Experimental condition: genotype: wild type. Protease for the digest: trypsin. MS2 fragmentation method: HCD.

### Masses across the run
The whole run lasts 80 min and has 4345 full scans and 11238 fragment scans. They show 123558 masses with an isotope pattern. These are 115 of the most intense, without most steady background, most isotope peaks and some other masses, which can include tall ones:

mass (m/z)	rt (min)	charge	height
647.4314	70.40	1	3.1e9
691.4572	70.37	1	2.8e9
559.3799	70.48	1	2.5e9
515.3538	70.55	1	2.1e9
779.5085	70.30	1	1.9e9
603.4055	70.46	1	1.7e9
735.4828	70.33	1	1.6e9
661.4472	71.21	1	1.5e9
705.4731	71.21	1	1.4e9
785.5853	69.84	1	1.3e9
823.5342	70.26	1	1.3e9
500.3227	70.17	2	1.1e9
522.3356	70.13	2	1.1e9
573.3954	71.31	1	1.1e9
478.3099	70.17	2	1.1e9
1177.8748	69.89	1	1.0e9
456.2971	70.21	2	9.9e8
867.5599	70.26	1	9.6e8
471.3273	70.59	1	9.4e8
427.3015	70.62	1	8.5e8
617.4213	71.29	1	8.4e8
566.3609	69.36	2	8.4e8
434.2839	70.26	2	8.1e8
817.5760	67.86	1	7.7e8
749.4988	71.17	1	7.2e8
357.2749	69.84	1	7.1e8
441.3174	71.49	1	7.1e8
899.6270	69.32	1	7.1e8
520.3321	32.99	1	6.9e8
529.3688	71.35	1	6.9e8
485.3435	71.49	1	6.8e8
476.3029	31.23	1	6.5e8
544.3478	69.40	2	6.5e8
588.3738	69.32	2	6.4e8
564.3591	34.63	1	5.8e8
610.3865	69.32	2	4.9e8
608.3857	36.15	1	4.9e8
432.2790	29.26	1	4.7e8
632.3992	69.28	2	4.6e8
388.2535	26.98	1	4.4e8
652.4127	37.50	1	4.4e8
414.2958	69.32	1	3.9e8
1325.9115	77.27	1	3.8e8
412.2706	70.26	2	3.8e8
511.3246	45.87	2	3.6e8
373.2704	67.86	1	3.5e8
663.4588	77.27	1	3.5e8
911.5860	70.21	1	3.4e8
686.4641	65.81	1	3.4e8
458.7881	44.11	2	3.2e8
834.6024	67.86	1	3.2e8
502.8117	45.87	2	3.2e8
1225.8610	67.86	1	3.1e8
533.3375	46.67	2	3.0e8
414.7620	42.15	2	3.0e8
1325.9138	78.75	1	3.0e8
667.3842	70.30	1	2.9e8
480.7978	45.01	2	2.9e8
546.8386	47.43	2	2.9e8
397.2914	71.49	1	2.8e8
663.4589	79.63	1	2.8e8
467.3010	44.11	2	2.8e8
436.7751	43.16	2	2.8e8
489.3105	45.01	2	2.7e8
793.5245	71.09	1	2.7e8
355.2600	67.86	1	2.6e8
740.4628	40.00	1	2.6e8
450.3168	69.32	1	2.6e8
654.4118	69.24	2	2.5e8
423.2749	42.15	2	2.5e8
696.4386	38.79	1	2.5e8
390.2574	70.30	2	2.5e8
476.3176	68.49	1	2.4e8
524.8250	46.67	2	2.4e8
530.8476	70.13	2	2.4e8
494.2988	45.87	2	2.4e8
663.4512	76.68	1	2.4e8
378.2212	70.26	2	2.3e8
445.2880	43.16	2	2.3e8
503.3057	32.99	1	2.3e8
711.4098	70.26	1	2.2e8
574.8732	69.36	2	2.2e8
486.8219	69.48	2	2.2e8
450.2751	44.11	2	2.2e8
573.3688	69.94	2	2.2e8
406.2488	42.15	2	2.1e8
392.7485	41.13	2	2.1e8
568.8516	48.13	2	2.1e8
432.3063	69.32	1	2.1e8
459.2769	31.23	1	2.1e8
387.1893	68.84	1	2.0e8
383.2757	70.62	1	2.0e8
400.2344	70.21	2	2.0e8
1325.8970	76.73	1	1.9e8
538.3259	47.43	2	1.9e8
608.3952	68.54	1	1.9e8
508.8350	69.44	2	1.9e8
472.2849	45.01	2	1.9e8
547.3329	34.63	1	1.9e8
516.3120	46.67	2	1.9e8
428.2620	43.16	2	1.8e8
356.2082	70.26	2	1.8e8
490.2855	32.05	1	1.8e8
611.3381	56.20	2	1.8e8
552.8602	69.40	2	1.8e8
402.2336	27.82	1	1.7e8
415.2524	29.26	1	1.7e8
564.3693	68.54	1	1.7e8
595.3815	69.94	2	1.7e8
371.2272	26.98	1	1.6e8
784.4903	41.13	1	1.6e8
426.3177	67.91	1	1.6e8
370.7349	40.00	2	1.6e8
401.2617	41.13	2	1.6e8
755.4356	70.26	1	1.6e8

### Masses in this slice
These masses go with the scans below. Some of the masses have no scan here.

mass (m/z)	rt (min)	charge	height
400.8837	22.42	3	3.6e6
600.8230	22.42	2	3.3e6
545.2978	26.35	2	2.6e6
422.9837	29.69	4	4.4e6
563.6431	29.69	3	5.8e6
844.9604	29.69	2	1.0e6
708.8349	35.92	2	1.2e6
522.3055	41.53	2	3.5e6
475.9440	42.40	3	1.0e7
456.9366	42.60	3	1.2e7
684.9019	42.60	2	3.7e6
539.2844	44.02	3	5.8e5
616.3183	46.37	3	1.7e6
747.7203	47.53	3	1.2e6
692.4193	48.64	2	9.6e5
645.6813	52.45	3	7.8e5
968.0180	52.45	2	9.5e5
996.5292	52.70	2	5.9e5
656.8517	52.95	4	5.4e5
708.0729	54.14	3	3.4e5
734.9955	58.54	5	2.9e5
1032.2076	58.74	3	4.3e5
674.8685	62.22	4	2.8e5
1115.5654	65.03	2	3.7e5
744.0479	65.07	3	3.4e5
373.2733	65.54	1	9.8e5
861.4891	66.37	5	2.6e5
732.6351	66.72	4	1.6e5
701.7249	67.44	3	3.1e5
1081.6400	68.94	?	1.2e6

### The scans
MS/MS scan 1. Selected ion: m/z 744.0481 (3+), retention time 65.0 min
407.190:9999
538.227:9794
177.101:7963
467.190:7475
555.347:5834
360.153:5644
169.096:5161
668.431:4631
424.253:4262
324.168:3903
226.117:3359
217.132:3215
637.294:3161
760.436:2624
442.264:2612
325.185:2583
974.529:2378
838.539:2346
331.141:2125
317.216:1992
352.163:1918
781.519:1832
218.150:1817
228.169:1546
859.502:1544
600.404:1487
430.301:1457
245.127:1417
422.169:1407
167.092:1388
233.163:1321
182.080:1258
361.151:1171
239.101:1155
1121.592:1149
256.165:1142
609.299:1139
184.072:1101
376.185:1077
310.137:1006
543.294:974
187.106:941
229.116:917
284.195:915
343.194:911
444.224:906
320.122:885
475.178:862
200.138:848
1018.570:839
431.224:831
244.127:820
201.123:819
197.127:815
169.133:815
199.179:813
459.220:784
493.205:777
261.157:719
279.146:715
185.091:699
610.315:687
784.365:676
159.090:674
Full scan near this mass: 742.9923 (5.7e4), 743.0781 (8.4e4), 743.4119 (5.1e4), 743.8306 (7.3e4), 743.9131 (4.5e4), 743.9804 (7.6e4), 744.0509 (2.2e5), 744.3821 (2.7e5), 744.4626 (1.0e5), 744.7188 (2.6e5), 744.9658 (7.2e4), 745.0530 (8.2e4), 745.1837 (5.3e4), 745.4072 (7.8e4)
Putative peptide: [Carbamidomethyl]-FFDAVFLDPFDVC[Carbamidomethyl]GLIVAK
How sure: 75%
Annotation: 218.150 (y2); 317.216 (y3); 430.301 (y4); 600.404 (y6); 760.436 (y7); 859.502 (y8); 974.529 (y9); 1121.592 (y10); 352.163 (b2); 467.190 (b3); 538.227 (b4); 637.294 (b5); 784.365 (b6); 200.138 (y2-H2O); 201.123 (y2-NH3); 177.101 (a1); 324.168 (a2); 609.299 (a5); 284.195 (GLI internal); 331.141 (C[Carbamidomethyl]GL internal); 360.153 (DPF internal); 376.185 (FLD internal); 444.224 (C[Carbamidomethyl]GLI internal); 459.220 (PFDV internal); 475.178 (DPFD internal)

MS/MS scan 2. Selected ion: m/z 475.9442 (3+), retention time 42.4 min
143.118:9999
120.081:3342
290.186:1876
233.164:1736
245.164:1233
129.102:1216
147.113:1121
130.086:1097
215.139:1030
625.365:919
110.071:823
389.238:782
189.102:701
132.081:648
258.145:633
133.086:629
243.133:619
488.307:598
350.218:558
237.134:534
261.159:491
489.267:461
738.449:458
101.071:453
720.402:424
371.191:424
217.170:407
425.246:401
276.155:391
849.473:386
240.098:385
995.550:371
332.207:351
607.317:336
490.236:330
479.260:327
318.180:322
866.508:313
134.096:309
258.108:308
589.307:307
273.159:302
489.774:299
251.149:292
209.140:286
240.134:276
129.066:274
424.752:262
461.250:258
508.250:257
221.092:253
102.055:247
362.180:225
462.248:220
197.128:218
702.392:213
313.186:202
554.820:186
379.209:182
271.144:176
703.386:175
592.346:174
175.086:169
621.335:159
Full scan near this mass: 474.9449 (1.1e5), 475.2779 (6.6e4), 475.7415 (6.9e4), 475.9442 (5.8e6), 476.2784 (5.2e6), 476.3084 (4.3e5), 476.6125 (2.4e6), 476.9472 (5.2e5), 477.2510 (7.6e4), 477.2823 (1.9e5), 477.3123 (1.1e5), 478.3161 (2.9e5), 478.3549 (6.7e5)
Putative peptide: [Carbamidomethyl]-LFLEQIHVLEK
How sure: 70%
Annotation: 147.113 (y1); 276.155 (y2); 389.238 (y3); 488.307 (y4); 625.365 (y5); 313.186 (y5++); 738.449 (y6); 866.508 (y7); 995.550 (y8); 554.820 (y9++); 318.180 (b2); 129.102 (y1-H2O); 130.086 (y1-NH3); 258.145 (y2-H2O); 849.473 (y7-NH3); 424.752 (y7-H2O++); 425.246 (y7-NH3++); 143.118 (a1); 290.186 (a2); 209.140 (HV-CO internal); 215.139 (LE-CO internal); 233.164 (FL-CO internal); 237.134 (HV internal); 240.098 (EQ-H2O internal); 243.133 (LE internal); 251.149 (IH internal); 258.108 (EQ internal); 261.159 (FL internal); 350.218 (IHV internal); 371.191 (LEQ internal); 379.209 (QIH internal); 479.260 (HVLE internal); 508.250 (EQIH internal); 101.071 (imm(Q)); 102.055 (imm(E)); 110.071 (imm(H)); 120.081 (imm(F))

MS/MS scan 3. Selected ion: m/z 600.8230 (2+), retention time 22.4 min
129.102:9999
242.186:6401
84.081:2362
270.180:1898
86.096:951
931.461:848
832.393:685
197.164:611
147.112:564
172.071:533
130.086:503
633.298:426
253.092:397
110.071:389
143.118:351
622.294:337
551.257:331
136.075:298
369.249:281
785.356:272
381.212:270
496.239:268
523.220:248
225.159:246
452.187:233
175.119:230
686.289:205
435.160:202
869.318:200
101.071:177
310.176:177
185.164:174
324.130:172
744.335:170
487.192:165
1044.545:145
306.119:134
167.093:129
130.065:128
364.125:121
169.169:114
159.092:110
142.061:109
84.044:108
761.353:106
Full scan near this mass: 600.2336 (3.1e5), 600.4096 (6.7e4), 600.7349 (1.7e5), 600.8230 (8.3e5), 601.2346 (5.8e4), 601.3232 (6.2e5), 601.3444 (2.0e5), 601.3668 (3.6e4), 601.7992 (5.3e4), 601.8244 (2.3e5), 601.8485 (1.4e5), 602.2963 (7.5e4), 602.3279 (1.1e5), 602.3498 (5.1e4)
Putative peptide: [Carbamidomethyl]-VLVAQHDAYK
How sure: 90%
Annotation: 147.112 (y1); 310.176 (y2); 381.212 (y3); 496.239 (y4); 633.298 (y5); 761.353 (y6); 832.393 (y7); 931.461 (y8); 1044.545 (y9); 270.180 (b2); 369.249 (b3); 130.086 (y1-NH3); 744.335 (y6-NH3); 129.102 (a1); 242.186 (a2); 253.092 (HD internal); 324.130 (HDA internal); 452.187 (AQHD internal); 487.192 (HDAY internal); 84.044 (imm(Q-NH3)); 84.081 (imm(K-NH3)); 86.096 (imm(L/I)); 101.071 (imm(Q)); 110.071 (imm(H)); 136.075 (imm(Y))

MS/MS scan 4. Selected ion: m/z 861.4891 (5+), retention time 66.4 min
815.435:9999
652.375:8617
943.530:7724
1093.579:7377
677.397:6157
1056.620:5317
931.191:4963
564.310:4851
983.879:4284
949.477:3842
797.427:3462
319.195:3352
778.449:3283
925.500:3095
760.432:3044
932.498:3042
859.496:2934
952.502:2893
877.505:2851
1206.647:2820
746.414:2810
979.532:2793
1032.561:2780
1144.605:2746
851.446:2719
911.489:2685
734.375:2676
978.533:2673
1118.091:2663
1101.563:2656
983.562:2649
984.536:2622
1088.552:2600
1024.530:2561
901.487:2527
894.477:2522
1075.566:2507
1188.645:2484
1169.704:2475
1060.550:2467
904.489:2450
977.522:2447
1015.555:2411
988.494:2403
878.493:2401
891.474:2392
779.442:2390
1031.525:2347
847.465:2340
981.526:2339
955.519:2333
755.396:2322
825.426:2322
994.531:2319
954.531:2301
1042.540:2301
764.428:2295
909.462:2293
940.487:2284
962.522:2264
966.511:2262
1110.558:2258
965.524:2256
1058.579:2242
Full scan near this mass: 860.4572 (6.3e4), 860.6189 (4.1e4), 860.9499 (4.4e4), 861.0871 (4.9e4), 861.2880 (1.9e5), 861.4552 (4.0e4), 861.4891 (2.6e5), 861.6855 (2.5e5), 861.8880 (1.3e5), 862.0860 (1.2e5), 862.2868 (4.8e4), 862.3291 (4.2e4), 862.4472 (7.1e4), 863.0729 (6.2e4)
Putative peptide: LEHLAITVTDLFSAGTETTSTTLRYAILLLLKYPHVTAK isolated at M+2
How sure: 65%
Close rivals: LEHLAITVTDLFSAGTETTSTTLRYALLLLLKYPHVTAK isolated at M+2 (25%)
Annotation, assuming the first: 319.195 (y3); 652.375 (y6); 815.435 (y7); 943.530 (y8); 1056.620 (y9); 1169.704 (y10); 954.531 (y26+++); 983.562 (y27+++); 1032.561 (y28+++); 564.310 (b5); 677.397 (b6); 778.449 (b7); 877.505 (b8); 1093.579 (b10); 1206.647 (b11); 797.427 (y7-H2O); 760.432 (b7-H2O); 859.496 (b8-H2O); 1075.566 (b10-H2O); 1188.645 (b11-H2O)

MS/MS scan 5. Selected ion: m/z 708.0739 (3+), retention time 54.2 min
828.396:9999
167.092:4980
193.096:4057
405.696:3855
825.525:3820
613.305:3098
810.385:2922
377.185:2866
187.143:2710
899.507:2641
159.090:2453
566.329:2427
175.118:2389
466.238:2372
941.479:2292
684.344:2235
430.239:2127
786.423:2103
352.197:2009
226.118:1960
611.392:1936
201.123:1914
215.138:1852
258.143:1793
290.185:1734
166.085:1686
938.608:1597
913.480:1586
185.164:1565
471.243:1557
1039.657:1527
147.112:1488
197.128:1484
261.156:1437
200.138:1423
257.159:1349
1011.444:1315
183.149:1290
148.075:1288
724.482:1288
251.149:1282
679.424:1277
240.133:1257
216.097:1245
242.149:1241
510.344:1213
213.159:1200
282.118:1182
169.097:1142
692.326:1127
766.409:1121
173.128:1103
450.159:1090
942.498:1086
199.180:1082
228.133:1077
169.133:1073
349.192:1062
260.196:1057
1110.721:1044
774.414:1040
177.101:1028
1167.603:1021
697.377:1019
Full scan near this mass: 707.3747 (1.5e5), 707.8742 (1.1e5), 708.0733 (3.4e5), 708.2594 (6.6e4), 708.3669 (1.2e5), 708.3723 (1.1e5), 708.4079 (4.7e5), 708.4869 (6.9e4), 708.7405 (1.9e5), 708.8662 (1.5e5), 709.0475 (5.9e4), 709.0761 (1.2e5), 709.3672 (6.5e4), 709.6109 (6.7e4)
Putative peptide: [Carbamidomethyl]-HSLAFASGLAATITITHLLK
How sure: 60%
Close rivals: H[Carbamidomethyl]SLAFASGLAATITITHLLK (15%)
Annotation, assuming the first: 147.112 (y1); 260.196 (y2); 187.143 (y3++); 510.344 (y4); 611.392 (y5); 825.525 (y7); 938.608 (y8); 1039.657 (y9); 282.118 (b2); 466.238 (b4); 613.305 (b5); 684.344 (b6); 828.396 (b8); 941.479 (b9); 471.243 (b9++); 377.185 (b7-H2O++); 810.385 (b8-H2O); 405.696 (b8-H2O++); 167.092 (a1); 913.480 (a9); 173.128 (SL-CO internal); 197.128 (TI-H2O internal); 201.123 (SL internal); 215.138 (TI internal); 216.097 (ASG internal); 240.133 (SGL-H2O internal); 242.149 (GLA internal); 251.149 (HL internal); 258.143 (SGL internal); 352.197 (ITH internal)

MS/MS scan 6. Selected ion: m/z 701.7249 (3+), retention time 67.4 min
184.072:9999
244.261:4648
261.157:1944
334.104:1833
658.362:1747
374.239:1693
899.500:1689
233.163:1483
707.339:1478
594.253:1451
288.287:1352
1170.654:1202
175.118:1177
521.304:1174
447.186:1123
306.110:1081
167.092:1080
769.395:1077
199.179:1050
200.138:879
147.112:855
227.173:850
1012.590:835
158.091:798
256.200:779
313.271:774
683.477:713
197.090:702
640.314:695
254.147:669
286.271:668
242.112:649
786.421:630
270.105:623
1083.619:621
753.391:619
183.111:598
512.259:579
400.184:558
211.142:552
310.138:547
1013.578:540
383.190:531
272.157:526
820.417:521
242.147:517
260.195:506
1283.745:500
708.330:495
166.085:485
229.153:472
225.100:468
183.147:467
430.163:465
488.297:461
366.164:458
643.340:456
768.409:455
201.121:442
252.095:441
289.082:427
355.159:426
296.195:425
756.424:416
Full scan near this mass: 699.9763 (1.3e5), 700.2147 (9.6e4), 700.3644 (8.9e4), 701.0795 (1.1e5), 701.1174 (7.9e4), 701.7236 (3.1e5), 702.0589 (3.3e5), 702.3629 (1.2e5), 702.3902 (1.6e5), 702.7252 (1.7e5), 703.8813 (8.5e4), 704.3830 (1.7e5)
Putative peptide: [Carbamidomethyl]-M[Oxidation]ELFLLLSAILQHFNLK
How sure: 75%
Annotation: 147.112 (y1); 260.195 (y2); 374.239 (y3); 521.304 (y4); 261.157 (y4++); 658.362 (y5); 786.421 (y6); 899.500 (y7); 1012.590 (y8); 1083.619 (y9); 1170.654 (y10); 1283.745 (y11); 334.104 (b2); 447.186 (b3); 594.253 (b4); 707.339 (b5); 820.417 (b6); 769.395 (y6-NH3); 270.105 (b2-CH4SO); 383.190 (b3-CH4SO); 643.340 (b5-CH4SO); 756.424 (b6-CH4SO); 306.110 (a2); 254.147 (LSA-H2O internal); 272.157 (LSA internal); 512.259 (HFNL internal)

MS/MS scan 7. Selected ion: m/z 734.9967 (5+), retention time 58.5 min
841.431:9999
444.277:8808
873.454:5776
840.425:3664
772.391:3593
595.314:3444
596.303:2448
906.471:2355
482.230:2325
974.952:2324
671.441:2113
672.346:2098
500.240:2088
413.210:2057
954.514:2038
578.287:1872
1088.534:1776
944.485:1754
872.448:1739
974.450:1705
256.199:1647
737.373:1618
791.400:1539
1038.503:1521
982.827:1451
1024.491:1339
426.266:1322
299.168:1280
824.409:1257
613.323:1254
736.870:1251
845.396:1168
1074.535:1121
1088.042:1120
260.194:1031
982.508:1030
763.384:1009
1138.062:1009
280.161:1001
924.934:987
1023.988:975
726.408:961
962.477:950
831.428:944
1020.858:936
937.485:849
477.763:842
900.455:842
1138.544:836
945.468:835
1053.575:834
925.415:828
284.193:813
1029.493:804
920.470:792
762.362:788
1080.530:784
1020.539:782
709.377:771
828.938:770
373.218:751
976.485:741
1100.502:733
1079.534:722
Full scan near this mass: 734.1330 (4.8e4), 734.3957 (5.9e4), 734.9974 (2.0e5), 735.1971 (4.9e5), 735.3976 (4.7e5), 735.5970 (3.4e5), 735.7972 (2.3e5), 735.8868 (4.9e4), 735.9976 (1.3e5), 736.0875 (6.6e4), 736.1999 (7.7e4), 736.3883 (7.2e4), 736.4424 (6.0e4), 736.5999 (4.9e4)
Putative peptide: [Carbamidomethyl]-LGANSLLDLVVFGRAC[Carbamidomethyl]ALSIAESC[Carbamidomethyl]RPGDKVPSIK
How sure: 75%
Annotation: 260.194 (y2); 444.277 (y4); 671.441 (y6); 672.346 (y12++); 736.870 (y13++); 772.391 (y14++); 828.938 (y15++); 791.400 (y22+++); 840.425 (y23+++); 873.454 (y24+++); 906.471 (y25+++); 982.508 (y27+++); 299.168 (b3); 413.210 (b4); 500.240 (b5); 613.323 (b6); 726.408 (b7); 841.431 (b8); 954.514 (b9); 1053.575 (b10); 872.448 (b16++); 962.477 (b27+++); 426.266 (y4-H2O); 763.384 (y14-H2O++); 920.470 (y17-NH3++); 482.230 (b5-H2O); 595.314 (b6-H2O); 596.303 (b6-NH3); 709.377 (b7-NH3); 824.409 (b8-NH3); 937.485 (b9-NH3); 737.373 (y13++ M+1)

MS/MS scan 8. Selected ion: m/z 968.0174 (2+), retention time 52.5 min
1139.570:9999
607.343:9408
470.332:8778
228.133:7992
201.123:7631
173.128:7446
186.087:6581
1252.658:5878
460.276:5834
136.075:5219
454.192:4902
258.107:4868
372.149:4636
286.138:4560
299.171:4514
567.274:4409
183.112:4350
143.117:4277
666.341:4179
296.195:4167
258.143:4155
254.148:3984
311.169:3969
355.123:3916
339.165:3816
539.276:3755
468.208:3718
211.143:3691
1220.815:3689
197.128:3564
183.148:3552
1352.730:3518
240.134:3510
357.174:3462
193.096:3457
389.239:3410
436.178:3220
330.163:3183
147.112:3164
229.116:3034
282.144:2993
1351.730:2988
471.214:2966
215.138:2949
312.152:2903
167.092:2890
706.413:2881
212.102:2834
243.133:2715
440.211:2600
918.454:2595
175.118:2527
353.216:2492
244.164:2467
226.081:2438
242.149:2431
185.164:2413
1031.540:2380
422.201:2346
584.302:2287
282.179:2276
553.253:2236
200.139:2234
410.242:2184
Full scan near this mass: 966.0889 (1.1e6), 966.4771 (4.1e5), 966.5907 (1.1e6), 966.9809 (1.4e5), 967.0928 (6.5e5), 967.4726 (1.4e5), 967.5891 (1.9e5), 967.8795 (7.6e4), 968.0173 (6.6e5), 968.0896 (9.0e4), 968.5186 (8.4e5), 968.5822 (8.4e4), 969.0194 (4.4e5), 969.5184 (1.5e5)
Putative peptide: LNAGEVVIGDGGFVFALEK
How sure: 98%
Annotation: 147.112 (y1); 389.239 (y3); 460.276 (y4); 607.343 (y5); 706.413 (y6); 1139.570 (y11); 1252.658 (y12); 1351.730 (y13); 228.133 (b2); 299.171 (b3); 584.302 (b6); 258.143 (y2-H2O); 282.144 (b3-NH3); 339.165 (b4-NH3); 468.208 (b5-NH3); 567.274 (b6-NH3); 666.341 (b7-NH3); 200.139 (a2); 258.107 (AGE internal); 286.138 (GEV internal); 357.174 (AGEV internal); 372.149 (NAGE internal); 1352.730 (y13 M+1)

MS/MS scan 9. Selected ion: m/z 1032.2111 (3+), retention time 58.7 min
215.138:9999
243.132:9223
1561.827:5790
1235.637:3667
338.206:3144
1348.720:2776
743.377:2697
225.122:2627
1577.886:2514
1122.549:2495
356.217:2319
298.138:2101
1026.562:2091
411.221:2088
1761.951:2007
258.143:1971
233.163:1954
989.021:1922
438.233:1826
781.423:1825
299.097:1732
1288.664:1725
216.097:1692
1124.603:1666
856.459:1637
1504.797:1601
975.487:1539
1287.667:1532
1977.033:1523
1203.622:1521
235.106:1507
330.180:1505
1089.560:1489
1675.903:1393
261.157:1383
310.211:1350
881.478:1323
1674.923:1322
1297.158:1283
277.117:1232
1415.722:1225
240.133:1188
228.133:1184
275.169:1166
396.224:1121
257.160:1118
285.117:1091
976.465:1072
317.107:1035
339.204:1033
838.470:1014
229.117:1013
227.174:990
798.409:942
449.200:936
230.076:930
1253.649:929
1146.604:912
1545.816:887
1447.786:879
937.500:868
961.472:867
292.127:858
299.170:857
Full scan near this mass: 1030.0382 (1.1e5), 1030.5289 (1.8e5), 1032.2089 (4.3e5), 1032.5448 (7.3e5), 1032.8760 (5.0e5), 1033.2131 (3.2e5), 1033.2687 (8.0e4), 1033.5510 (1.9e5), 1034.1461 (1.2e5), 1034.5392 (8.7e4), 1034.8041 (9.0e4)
Putative peptide: ELLFSVDNSISQSIGGVILFH[Carbamidomethyl]ETLYQK
How sure: 60%
Close rivals: ELLFSVDNSISQSIGGVILFHE[Carbamidomethyl]TLYQK (10%)
Annotation, assuming the first: 275.169 (y2); 438.233 (y3); 975.487 (y7); 1122.549 (y8); 1235.637 (y9); 1348.720 (y10); 1447.786 (y11); 1504.797 (y12); 1561.827 (y13); 1674.923 (y14); 1761.951 (y15); 881.478 (y15++); 1977.033 (y17); 989.021 (y17++); 1203.622 (y21++); 243.132 (b2); 356.217 (b3); 257.160 (y2-H2O); 258.143 (y2-NH3); 1287.667 (y23-H2O++); 225.122 (b2-H2O); 338.206 (b3-H2O); 215.138 (a2); 216.097 (SQ internal); 227.174 (LL internal); 228.133 (IGG internal); 230.076 (DN internal); 233.163 (LF-CO internal); 235.106 (FS internal); 261.157 (LF internal); 292.127 (YQ internal); 299.097 (DNS-H2O internal); 317.107 (DNS internal); 449.200 (FSVD internal)

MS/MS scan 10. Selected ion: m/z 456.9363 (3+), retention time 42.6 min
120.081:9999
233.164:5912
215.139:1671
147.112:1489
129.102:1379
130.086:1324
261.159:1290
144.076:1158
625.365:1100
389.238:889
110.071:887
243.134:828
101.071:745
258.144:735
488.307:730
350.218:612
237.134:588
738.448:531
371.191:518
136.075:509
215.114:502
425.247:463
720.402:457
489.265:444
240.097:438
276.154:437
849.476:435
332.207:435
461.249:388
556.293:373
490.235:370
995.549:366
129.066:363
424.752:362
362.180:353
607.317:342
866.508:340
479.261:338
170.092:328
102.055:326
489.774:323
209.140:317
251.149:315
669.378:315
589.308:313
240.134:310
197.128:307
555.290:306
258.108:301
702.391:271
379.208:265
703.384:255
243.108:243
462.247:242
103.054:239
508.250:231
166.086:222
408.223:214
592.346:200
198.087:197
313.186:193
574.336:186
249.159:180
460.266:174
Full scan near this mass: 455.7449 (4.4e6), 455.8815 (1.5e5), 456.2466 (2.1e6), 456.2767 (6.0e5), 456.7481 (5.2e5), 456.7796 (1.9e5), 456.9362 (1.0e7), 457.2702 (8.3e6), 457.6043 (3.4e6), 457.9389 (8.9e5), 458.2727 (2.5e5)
Putative peptide: LFLEQIHVLEK
How sure: 99%
Annotation: 147.112 (y1); 276.154 (y2); 389.238 (y3); 488.307 (y4); 625.365 (y5); 313.186 (y5++); 738.448 (y6); 866.508 (y7); 995.549 (y8); 261.159 (b2); 129.102 (y1-H2O); 130.086 (y1-NH3); 258.144 (y2-H2O); 849.476 (y7-NH3); 424.752 (y7-H2O++); 425.247 (y7-NH3++); 233.164 (a2); 209.140 (HV-CO internal); 215.139 (LE-CO internal); 237.134 (HV internal); 240.097 (EQ-H2O internal); 243.134 (LE internal); 251.149 (IH internal); 258.108 (EQ internal); 350.218 (IHV internal); 371.191 (LEQ internal); 379.208 (QIH internal); 479.261 (HVLE internal); 508.250 (EQIH internal); 101.071 (imm(Q)); 102.055 (imm(E)); 110.071 (imm(H)); 120.081 (imm(F))

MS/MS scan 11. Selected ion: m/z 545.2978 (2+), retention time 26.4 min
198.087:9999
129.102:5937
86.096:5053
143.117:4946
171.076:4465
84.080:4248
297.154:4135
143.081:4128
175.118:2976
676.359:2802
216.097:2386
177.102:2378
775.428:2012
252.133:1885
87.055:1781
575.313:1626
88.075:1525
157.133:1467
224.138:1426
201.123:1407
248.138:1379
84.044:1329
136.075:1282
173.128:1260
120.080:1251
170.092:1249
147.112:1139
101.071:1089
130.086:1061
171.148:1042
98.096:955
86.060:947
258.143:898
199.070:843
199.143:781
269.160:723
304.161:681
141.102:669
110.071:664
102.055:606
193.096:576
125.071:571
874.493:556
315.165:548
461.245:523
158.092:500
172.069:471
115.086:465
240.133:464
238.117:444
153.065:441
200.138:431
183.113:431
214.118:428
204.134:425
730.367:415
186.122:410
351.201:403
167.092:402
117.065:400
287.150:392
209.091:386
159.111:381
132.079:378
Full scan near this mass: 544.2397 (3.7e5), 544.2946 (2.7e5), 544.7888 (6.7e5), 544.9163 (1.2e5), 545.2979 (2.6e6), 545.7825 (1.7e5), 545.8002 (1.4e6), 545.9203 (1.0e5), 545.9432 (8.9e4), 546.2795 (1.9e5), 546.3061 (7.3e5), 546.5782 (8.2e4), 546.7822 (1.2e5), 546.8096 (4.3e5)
Putative peptide: [Carbamidomethyl]-GTVVTGTLER
How sure: 65%
Annotation: 175.118 (y1); 304.161 (y2); 575.313 (y5); 676.359 (y6); 775.428 (y7); 874.493 (y8); 216.097 (b2); 315.165 (b3); 158.092 (y1-NH3); 198.087 (b2-H2O); 297.154 (b3-H2O); 87.055 (a1); 240.133 (VTG-H2O internal); 258.143 (VTG internal); 84.044 (imm(E-H2O)); 86.096 (imm(L/I)); 102.055 (imm(E))

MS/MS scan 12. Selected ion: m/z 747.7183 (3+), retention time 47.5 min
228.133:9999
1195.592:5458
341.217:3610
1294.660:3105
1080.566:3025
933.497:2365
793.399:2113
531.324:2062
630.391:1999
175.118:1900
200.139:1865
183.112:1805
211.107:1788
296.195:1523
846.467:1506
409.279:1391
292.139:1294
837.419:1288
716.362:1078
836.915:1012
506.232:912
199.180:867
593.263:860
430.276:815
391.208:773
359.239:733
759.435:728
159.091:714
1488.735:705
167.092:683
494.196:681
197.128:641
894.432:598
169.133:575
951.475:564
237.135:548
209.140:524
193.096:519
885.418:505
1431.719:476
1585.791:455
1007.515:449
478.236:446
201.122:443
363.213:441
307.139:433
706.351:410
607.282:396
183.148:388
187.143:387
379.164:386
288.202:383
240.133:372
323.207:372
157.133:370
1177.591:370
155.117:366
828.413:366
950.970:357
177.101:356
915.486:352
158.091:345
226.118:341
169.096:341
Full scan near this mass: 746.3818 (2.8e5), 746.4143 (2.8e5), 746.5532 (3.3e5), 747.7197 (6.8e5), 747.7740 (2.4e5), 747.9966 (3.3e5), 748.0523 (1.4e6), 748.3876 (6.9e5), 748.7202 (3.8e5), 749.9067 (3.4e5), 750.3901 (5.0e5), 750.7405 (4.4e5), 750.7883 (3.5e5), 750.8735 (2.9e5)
Putative peptide: INLIDSPGHVDFSSEVTAALR
How sure: 99%
Annotation: 175.118 (y1); 288.202 (y2); 359.239 (y3); 430.276 (y4); 531.324 (y5); 630.391 (y6); 759.435 (y7); 846.467 (y8); 933.497 (y9); 1080.566 (y10); 1195.592 (y11); 1294.660 (y12); 1431.719 (y13); 716.362 (y13++); 1488.735 (y14); 1585.791 (y15); 793.399 (y15++); 836.915 (y16++); 894.432 (y17++); 950.970 (y18++); 1007.515 (y19++); 228.133 (b2); 341.217 (b3); 158.091 (y1-NH3); 915.486 (y9-H2O); 1177.591 (y11-H2O); 885.418 (y17-H2O++); 211.107 (b2-NH3); 323.207 (b3-H2O); 200.139 (a2); 183.112 (VT-H2O internal); 201.122 (VT internal); 209.140 (HV-CO internal); 237.135 (HV internal); 292.139 (PGH internal); 391.208 (PGHV internal); 506.232 (PGHVD internal); 837.419 (y16++ M+1); 951.475 (y18++ M+1)

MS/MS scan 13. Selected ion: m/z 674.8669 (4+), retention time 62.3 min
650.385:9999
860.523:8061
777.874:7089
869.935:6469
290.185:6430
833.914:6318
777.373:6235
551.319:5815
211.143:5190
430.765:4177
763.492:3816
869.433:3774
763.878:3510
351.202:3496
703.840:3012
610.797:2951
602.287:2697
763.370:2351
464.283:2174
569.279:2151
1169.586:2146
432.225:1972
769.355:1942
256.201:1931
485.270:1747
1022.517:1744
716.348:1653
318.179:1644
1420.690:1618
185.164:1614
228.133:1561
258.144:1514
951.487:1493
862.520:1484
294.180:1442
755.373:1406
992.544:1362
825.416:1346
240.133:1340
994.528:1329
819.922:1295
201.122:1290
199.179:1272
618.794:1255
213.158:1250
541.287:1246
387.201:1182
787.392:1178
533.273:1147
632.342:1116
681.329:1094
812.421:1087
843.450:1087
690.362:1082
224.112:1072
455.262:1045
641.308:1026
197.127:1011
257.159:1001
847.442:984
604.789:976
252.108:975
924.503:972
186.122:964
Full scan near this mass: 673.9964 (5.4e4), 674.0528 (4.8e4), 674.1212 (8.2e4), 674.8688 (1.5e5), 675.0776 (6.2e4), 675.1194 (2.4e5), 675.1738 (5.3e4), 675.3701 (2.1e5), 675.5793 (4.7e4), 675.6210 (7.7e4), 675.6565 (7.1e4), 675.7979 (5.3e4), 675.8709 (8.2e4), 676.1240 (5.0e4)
Putative peptide: [Carbamidomethyl]-FLNHFANYRWFLAVPLVSLGFK
How sure: 70%
Annotation: 294.180 (y2); 351.202 (y3); 464.283 (y4); 551.319 (y5); 650.385 (y6); 860.523 (y8); 430.765 (y8++); 318.179 (b2); 432.225 (b3); 569.279 (b4); 716.348 (b5); 787.392 (b6); 610.797 (b9++); 703.840 (b10++); 777.373 (b11++); 833.914 (b12++); 869.433 (b13++); 602.287 (b9-NH3++); 290.185 (a2); 541.287 (a4); 185.164 (LV-CO internal); 197.127 (VP internal); 201.122 (SL internal); 211.143 (PL internal); 213.158 (LV internal); 224.112 (NH-CO internal); 228.133 (LN internal); 240.133 (SLG-H2O internal); 252.108 (NH internal); 258.144 (SLG internal); 777.874 (b11++ M+1); 869.935 (b13++ M+1)

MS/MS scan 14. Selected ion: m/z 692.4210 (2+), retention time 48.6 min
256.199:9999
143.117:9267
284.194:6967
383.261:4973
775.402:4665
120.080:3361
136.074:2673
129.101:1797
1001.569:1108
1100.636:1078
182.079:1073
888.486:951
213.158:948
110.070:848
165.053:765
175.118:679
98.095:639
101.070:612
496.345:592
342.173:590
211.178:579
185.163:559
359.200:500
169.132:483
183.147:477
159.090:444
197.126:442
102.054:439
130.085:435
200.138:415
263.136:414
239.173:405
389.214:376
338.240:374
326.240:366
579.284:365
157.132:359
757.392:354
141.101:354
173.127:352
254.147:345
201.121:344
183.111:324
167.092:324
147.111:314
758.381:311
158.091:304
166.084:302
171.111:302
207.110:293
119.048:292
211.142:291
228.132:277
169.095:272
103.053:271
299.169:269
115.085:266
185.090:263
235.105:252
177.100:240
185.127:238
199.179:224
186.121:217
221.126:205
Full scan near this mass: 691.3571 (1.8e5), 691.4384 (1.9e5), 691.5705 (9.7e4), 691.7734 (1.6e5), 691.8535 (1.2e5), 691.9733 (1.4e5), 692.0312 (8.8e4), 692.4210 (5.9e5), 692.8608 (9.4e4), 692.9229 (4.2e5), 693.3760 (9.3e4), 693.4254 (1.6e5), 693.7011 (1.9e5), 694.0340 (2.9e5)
Putative peptide: [Carbamidomethyl]-LLVLLPVGYPSR
How sure: 90%
Annotation: 175.118 (y1); 359.200 (y3); 579.284 (y5); 775.402 (y7); 888.486 (y8); 1001.569 (y9); 1100.636 (y10); 171.111 (b1); 284.194 (b2); 383.261 (b3); 496.345 (b4); 158.091 (y1-NH3); 342.173 (y3-NH3); 757.392 (y7-H2O); 758.381 (y7-NH3); 143.117 (a1); 256.199 (a2); 169.132 (PV-CO internal); 183.147 (LP-CO internal); 185.090 (PS internal); 185.163 (LV-CO internal); 197.126 (PV internal); 211.142 (LP internal); 213.158 (LV internal); 254.147 (PVG internal); 326.240 (LVL internal); 136.074 (imm(Y))

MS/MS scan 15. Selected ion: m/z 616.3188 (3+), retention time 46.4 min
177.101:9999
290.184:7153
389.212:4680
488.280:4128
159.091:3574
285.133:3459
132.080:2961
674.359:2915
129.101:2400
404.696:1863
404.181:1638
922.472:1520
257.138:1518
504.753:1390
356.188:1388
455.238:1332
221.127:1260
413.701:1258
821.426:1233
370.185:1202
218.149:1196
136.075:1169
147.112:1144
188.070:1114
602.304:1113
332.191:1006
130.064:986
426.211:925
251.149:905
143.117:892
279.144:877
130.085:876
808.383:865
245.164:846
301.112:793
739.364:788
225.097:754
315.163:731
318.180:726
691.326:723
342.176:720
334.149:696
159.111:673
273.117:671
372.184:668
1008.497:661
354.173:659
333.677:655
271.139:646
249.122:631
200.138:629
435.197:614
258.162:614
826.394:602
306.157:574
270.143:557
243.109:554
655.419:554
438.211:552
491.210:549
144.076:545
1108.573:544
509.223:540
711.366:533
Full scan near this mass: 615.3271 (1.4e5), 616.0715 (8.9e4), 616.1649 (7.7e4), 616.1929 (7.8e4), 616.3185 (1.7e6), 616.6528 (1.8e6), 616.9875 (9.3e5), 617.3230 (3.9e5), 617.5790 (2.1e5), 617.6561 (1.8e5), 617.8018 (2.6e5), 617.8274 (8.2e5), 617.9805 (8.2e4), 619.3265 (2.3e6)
Putative peptide: [Carbamidomethyl]-FLHFHSVTFWVGNAK
How sure: 65%
Annotation: 147.112 (y1); 218.149 (y2); 332.191 (y3); 389.212 (y4); 488.280 (y5); 674.359 (y6); 821.426 (y7); 922.472 (y8); 1108.573 (y10); 318.180 (b2); 455.238 (b3); 602.304 (b4); 739.364 (b5); 370.185 (b5++); 826.394 (b6); 413.701 (b6++); 129.101 (y1-H2O); 130.085 (y1-NH3); 200.138 (y2-H2O); 315.163 (y3-NH3); 372.184 (y4-NH3); 808.383 (b6-H2O); 404.696 (b6-H2O++); 1008.497 (b8-H2O); 504.753 (b8-H2O++); 177.101 (a1); 290.184 (a2); 711.366 (a5); 221.127 (TF-CO internal); 225.097 (HS internal); 243.109 (GNA internal); 249.122 (TF internal); 251.149 (LH internal); 257.138 (HF-CO internal); 271.139 (VGN internal); 285.133 (HF internal); 342.176 (VGNA internal); 435.197 (TFW internal); 509.223 (HFHS internal); 159.091 (imm(W))

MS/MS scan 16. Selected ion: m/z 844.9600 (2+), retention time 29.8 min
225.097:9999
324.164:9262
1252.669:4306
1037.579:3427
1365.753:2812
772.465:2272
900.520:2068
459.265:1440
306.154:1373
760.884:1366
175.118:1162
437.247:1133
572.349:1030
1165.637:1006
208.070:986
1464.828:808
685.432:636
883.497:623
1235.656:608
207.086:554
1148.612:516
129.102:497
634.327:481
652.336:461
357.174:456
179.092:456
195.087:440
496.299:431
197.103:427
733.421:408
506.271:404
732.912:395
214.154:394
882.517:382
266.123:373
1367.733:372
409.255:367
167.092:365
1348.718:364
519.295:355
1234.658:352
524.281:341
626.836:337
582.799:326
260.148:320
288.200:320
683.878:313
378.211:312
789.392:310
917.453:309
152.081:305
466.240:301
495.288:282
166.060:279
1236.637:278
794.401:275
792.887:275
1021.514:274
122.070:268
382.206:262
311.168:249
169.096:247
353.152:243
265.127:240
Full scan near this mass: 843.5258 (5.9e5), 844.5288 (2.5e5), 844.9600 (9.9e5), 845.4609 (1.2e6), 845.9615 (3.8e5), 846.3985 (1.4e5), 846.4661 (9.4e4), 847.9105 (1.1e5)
Putative peptide: SHVISQHQSLLGNIR
How sure: 99%
Annotation: 175.118 (y1); 288.200 (y2); 459.265 (y4); 572.349 (y5); 685.432 (y6); 772.465 (y7); 900.520 (y8); 1037.579 (y9); 519.295 (y9++); 1165.637 (y10); 1252.669 (y11); 626.836 (y11++); 1365.753 (y12); 1464.828 (y13); 732.912 (y13++); 225.097 (b2); 324.164 (b3); 437.247 (b4); 524.281 (b5); 652.336 (b6); 789.392 (b7); 917.453 (b8); 882.517 (y8-H2O); 883.497 (y8-NH3); 1148.612 (y10-NH3); 1234.658 (y11-H2O); 1348.718 (y12-NH3); 207.086 (b2-H2O); 306.154 (b3-H2O); 506.271 (b5-H2O); 634.327 (b6-H2O); 197.103 (a2); 409.255 (a4); 266.123 (QH internal); 353.152 (SQH internal); 466.240 (ISQH internal)

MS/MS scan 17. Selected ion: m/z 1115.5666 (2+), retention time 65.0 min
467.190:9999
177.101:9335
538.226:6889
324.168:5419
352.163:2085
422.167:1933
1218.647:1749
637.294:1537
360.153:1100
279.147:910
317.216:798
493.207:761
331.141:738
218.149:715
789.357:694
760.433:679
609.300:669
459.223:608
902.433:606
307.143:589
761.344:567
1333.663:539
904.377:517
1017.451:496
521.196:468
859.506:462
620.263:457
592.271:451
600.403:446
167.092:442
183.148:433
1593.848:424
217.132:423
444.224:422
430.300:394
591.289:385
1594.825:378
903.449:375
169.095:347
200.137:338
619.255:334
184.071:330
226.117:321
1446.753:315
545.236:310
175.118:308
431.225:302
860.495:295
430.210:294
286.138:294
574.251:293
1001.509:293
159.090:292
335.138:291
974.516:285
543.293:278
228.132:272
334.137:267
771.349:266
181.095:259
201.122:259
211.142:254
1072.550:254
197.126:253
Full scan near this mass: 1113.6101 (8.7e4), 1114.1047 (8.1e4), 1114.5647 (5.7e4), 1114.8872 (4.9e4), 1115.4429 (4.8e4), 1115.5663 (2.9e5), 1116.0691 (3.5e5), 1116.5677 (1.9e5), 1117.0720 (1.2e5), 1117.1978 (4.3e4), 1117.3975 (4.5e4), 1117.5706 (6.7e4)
Putative peptide: [Carbamidomethyl]-FFDAVFLDPFDVC[Carbamidomethyl]GLIVAK
How sure: 75%
Annotation: 218.149 (y2); 317.216 (y3); 430.300 (y4); 600.403 (y6); 760.433 (y7); 859.506 (y8); 974.516 (y9); 1218.647 (y11); 1333.663 (y12); 1446.753 (y13); 352.163 (b2); 467.190 (b3); 538.226 (b4); 637.294 (b5); 200.137 (y2-H2O); 201.122 (y2-NH3); 177.101 (a1); 324.168 (a2); 609.300 (a5); 286.138 (DAV internal); 331.141 (C[Carbamidomethyl]GL internal); 334.137 (FDA internal); 360.153 (DPF internal); 430.210 (VC[Carbamidomethyl]GL internal); 444.224 (C[Carbamidomethyl]GLI internal); 459.223 (PFDV internal); 619.255 (PFDVC[Carbamidomethyl] internal)

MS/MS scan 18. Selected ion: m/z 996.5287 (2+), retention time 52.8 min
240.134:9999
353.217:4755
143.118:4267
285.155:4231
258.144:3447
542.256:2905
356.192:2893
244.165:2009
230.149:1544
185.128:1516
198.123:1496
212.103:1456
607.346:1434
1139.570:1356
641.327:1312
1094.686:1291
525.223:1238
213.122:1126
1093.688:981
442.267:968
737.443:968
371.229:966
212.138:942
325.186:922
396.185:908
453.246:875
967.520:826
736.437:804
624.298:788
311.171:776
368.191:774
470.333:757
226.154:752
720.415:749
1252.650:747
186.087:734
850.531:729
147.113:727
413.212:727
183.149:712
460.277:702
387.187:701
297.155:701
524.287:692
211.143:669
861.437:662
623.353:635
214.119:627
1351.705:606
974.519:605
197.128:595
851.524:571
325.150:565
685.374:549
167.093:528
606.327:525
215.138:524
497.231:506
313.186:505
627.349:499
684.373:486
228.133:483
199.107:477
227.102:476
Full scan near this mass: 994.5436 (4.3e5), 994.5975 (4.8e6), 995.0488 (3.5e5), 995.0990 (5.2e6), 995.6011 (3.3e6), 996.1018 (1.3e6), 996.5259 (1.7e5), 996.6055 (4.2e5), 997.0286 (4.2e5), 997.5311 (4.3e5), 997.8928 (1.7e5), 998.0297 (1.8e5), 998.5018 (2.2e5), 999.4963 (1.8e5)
Compared with scan 8, the neutral mass is about 57.02 Da heavier. Recurring here: that scan's y1, y4, y5, y12 and y13. Moved by the same mass: that scan's b2 to 285.155, b3 to 356.192, b6 to 641.327.
Putative peptide: [Carbamidomethyl]-LNAGEVVIGDGGFVFALEK
How sure: 70%
Annotation: 147.113 (y1); 460.277 (y4); 607.346 (y5); 967.520 (y9); 1252.650 (y12); 1351.705 (y13); 285.155 (b2); 356.192 (b3); 413.212 (b4); 542.256 (b5); 641.327 (b6); 1139.570 (b12); 258.144 (y2-H2O); 371.229 (y3-H2O); 442.267 (y4-H2O); 396.185 (b4-NH3); 525.223 (b5-NH3); 624.298 (b6-NH3); 143.118 (a1)

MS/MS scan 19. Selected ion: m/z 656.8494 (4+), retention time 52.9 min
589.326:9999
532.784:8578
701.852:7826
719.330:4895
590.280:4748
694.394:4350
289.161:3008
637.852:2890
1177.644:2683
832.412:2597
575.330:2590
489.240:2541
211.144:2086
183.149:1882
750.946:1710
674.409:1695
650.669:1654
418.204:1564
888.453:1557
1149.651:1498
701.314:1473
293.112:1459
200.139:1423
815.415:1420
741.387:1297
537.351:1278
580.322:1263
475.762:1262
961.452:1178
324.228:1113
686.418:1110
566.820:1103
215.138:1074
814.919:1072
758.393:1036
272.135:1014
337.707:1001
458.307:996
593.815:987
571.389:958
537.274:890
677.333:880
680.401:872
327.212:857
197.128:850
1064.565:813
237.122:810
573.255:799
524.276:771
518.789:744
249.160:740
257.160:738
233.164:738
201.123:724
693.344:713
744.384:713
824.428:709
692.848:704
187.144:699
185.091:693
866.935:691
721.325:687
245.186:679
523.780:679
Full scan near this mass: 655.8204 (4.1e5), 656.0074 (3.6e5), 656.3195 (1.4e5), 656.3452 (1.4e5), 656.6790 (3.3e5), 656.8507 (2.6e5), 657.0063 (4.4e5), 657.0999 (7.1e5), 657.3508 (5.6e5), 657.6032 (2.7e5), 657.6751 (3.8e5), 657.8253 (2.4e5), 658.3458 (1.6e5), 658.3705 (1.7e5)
Putative peptide: [Carbamidomethyl]-RIPLHFENIPLLYEIETAENR
How sure: 70%
Annotation: 289.161 (y2); 418.204 (y3); 489.240 (y4); 719.330 (y6); 832.412 (y7); 961.452 (y8); 327.212 (b2); 537.351 (b4); 674.409 (b5); 337.707 (b5++); 475.762 (b7++); 1064.565 (b8); 532.784 (b8++); 1177.644 (b9); 589.326 (b9++); 637.852 (b10++); 694.394 (b11++); 272.135 (y2-NH3); 573.255 (y5-NH3); 701.314 (y6-H2O); 523.780 (b8-H2O++); 524.276 (b8-NH3++); 580.322 (b9-H2O++); 1149.651 (a9); 183.149 (IP-CO internal); 211.144 (IP internal); 293.112 (YE internal); 324.228 (IPL internal)

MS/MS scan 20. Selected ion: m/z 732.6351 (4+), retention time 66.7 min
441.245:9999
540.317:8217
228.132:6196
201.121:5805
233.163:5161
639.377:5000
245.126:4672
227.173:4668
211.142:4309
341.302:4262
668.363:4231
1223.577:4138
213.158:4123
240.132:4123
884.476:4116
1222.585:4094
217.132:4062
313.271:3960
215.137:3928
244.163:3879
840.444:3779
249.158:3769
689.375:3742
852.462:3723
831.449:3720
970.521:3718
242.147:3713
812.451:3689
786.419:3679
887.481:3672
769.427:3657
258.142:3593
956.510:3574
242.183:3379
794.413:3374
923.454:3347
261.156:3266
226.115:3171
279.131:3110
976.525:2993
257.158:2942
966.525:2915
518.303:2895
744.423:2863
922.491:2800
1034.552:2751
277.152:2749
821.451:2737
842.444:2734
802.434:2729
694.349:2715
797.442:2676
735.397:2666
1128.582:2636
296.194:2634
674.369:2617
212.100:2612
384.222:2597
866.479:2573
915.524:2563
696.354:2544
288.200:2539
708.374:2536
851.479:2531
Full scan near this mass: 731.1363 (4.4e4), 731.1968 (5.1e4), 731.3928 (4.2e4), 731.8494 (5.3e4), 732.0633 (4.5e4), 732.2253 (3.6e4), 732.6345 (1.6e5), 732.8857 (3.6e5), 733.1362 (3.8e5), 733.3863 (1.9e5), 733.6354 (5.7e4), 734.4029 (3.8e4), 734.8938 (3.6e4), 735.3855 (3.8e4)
Putative peptide: [Carbamidomethyl]-VAPPFVVVYLIYTWGNQEFEQSKR
How sure: 40%
Annotation: 518.303 (y4); 794.413 (y6); 923.454 (y7); 1222.585 (y10); 228.132 (b2)

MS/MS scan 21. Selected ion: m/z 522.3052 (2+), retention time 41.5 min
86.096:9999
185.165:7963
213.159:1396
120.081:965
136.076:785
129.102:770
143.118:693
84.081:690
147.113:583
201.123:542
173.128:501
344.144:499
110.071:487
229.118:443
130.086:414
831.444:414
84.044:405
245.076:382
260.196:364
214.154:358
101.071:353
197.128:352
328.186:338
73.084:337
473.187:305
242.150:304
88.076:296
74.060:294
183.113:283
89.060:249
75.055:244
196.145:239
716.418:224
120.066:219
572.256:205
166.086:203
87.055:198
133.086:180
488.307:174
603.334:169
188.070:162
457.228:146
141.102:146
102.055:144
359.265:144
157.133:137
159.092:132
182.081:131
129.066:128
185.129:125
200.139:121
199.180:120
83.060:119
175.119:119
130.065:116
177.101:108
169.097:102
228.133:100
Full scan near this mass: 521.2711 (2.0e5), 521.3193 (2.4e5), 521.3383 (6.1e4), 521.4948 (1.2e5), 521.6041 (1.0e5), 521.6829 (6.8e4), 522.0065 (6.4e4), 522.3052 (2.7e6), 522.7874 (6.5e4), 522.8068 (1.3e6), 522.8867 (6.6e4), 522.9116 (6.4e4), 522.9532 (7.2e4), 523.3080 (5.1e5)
Putative peptide: VLDLDEVIK
How sure: 95%
Annotation: 147.113 (y1); 260.196 (y2); 359.265 (y3); 488.307 (y4); 603.334 (y5); 716.418 (y6); 831.444 (y7); 213.159 (b2); 328.186 (b3); 129.102 (y1-H2O); 130.086 (y1-NH3); 185.165 (a2); 201.123 (LD-CO internal); 229.118 (LD internal); 245.076 (DE internal); 344.144 (DLD internal); 457.228 (LDLD internal); 473.187 (DLDE internal); 84.044 (imm(E-H2O)); 84.081 (imm(K-NH3)); 86.096 (imm(L/I)); 102.055 (imm(E))

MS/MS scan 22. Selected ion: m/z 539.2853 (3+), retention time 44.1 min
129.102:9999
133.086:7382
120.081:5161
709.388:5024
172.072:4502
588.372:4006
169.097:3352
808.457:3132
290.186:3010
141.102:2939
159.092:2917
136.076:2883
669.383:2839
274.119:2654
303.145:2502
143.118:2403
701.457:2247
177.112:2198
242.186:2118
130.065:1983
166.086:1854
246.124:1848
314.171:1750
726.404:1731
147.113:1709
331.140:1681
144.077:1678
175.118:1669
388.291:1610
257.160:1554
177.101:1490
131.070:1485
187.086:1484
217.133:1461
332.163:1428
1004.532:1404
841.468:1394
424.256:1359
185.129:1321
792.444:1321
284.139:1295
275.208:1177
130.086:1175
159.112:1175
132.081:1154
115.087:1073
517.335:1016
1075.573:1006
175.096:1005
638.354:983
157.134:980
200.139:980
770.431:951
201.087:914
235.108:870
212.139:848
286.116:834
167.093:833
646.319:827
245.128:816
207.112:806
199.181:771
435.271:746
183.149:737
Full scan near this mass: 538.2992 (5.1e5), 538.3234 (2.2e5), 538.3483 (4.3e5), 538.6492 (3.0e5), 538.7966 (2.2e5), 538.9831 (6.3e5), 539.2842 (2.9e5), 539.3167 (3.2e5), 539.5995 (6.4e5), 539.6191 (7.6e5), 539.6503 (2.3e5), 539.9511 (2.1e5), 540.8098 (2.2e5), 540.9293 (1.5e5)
Putative peptide: none found

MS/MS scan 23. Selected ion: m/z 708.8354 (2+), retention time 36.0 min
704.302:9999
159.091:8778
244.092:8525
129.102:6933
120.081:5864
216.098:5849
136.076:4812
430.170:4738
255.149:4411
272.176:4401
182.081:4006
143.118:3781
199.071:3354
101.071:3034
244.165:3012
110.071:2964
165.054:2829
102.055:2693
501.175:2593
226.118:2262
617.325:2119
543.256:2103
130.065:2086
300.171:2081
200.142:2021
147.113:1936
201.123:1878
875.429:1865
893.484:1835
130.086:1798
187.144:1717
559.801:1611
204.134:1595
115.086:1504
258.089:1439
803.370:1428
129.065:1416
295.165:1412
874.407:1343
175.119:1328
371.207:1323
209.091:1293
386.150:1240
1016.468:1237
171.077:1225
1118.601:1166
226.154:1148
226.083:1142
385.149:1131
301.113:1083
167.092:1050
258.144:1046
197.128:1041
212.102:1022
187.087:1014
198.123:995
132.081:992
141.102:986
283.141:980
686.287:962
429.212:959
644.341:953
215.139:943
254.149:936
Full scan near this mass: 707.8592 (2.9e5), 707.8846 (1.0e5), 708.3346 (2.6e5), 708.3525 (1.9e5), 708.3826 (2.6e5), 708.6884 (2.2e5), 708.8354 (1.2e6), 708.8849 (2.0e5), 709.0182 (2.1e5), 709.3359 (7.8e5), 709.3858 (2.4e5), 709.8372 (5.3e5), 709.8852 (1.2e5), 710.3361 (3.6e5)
Putative peptide: [Carbamidomethyl]-GEWLAVPC[Carbamidomethyl]QDGK
How sure: 70%
Annotation: 147.113 (y1); 204.134 (y2); 704.302 (y6); 803.370 (y7); 874.407 (y8); 244.092 (b2); 430.170 (b3); 543.256 (b4); 129.102 (y1-H2O); 130.086 (y1-NH3); 429.212 (y4-H2O); 686.287 (y6-H2O); 226.083 (b2-H2O); 216.098 (a2); 301.113 (QDG internal); 371.207 (WLA internal); 386.150 (PC[Carbamidomethyl]Q internal); 501.175 (PC[Carbamidomethyl]QD internal); 101.071 (imm(Q)); 102.055 (imm(E)); 159.091 (imm(W))

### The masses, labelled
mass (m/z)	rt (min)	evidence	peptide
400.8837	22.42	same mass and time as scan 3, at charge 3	[Carbamidomethyl]-VLVAQHDAYK
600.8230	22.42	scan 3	[Carbamidomethyl]-VLVAQHDAYK
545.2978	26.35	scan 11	[Carbamidomethyl]-GTVVTGTLER (uncertain)
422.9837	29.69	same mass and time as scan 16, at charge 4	SHVISQHQSLLGNIR
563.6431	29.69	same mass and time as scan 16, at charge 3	SHVISQHQSLLGNIR
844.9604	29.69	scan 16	SHVISQHQSLLGNIR
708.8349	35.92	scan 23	[Carbamidomethyl]-GEWLAVPC[Carbamidomethyl]QDGK (uncertain)
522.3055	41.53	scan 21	VLDLDEVIK
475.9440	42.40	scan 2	[Carbamidomethyl]-LFLEQIHVLEK (uncertain)
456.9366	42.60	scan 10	LFLEQIHVLEK
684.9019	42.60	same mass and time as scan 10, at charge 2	LFLEQIHVLEK
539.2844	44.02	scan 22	unassigned
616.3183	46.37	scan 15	[Carbamidomethyl]-FLHFHSVTFWVGNAK (uncertain)
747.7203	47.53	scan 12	INLIDSPGHVDFSSEVTAALR
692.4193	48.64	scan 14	[Carbamidomethyl]-LLVLLPVGYPSR
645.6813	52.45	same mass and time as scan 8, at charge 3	LNAGEVVIGDGGFVFALEK
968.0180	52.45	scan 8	LNAGEVVIGDGGFVFALEK
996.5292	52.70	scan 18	[Carbamidomethyl]-LNAGEVVIGDGGFVFALEK (uncertain)
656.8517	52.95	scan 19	[Carbamidomethyl]-RIPLHFENIPLLYEIETAENR (uncertain)
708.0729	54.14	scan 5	[Carbamidomethyl]-HSLAFASGLAATITITHLLK (uncertain)
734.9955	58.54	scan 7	[Carbamidomethyl]-LGANSLLDLVVFGRAC[Carbamidomethyl]ALSIAESC[Carbamidomethyl]RPGDKVPSIK (uncertain)
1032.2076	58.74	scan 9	ELLFSVDNSISQSIGGVILFH[Carbamidomethyl]ETLYQK (uncertain)
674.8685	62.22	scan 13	[Carbamidomethyl]-FLNHFANYRWFLAVPLVSLGFK (uncertain)
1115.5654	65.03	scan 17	[Carbamidomethyl]-FFDAVFLDPFDVC[Carbamidomethyl]GLIVAK (uncertain)
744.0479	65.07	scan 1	[Carbamidomethyl]-FFDAVFLDPFDVC[Carbamidomethyl]GLIVAK (uncertain)
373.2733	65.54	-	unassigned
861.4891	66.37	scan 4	LEHLAITVTDLFSAGTETTSTTLRYAILLLLKYPHVTAK isolated at M+2 (I or L uncertain)
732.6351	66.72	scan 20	[Carbamidomethyl]-VAPPFVVVYLIYTWGNQEFEQSKR (only a guess)
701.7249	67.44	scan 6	[Carbamidomethyl]-M[Oxidation]ELFLLLSAILQHFNLK (uncertain)
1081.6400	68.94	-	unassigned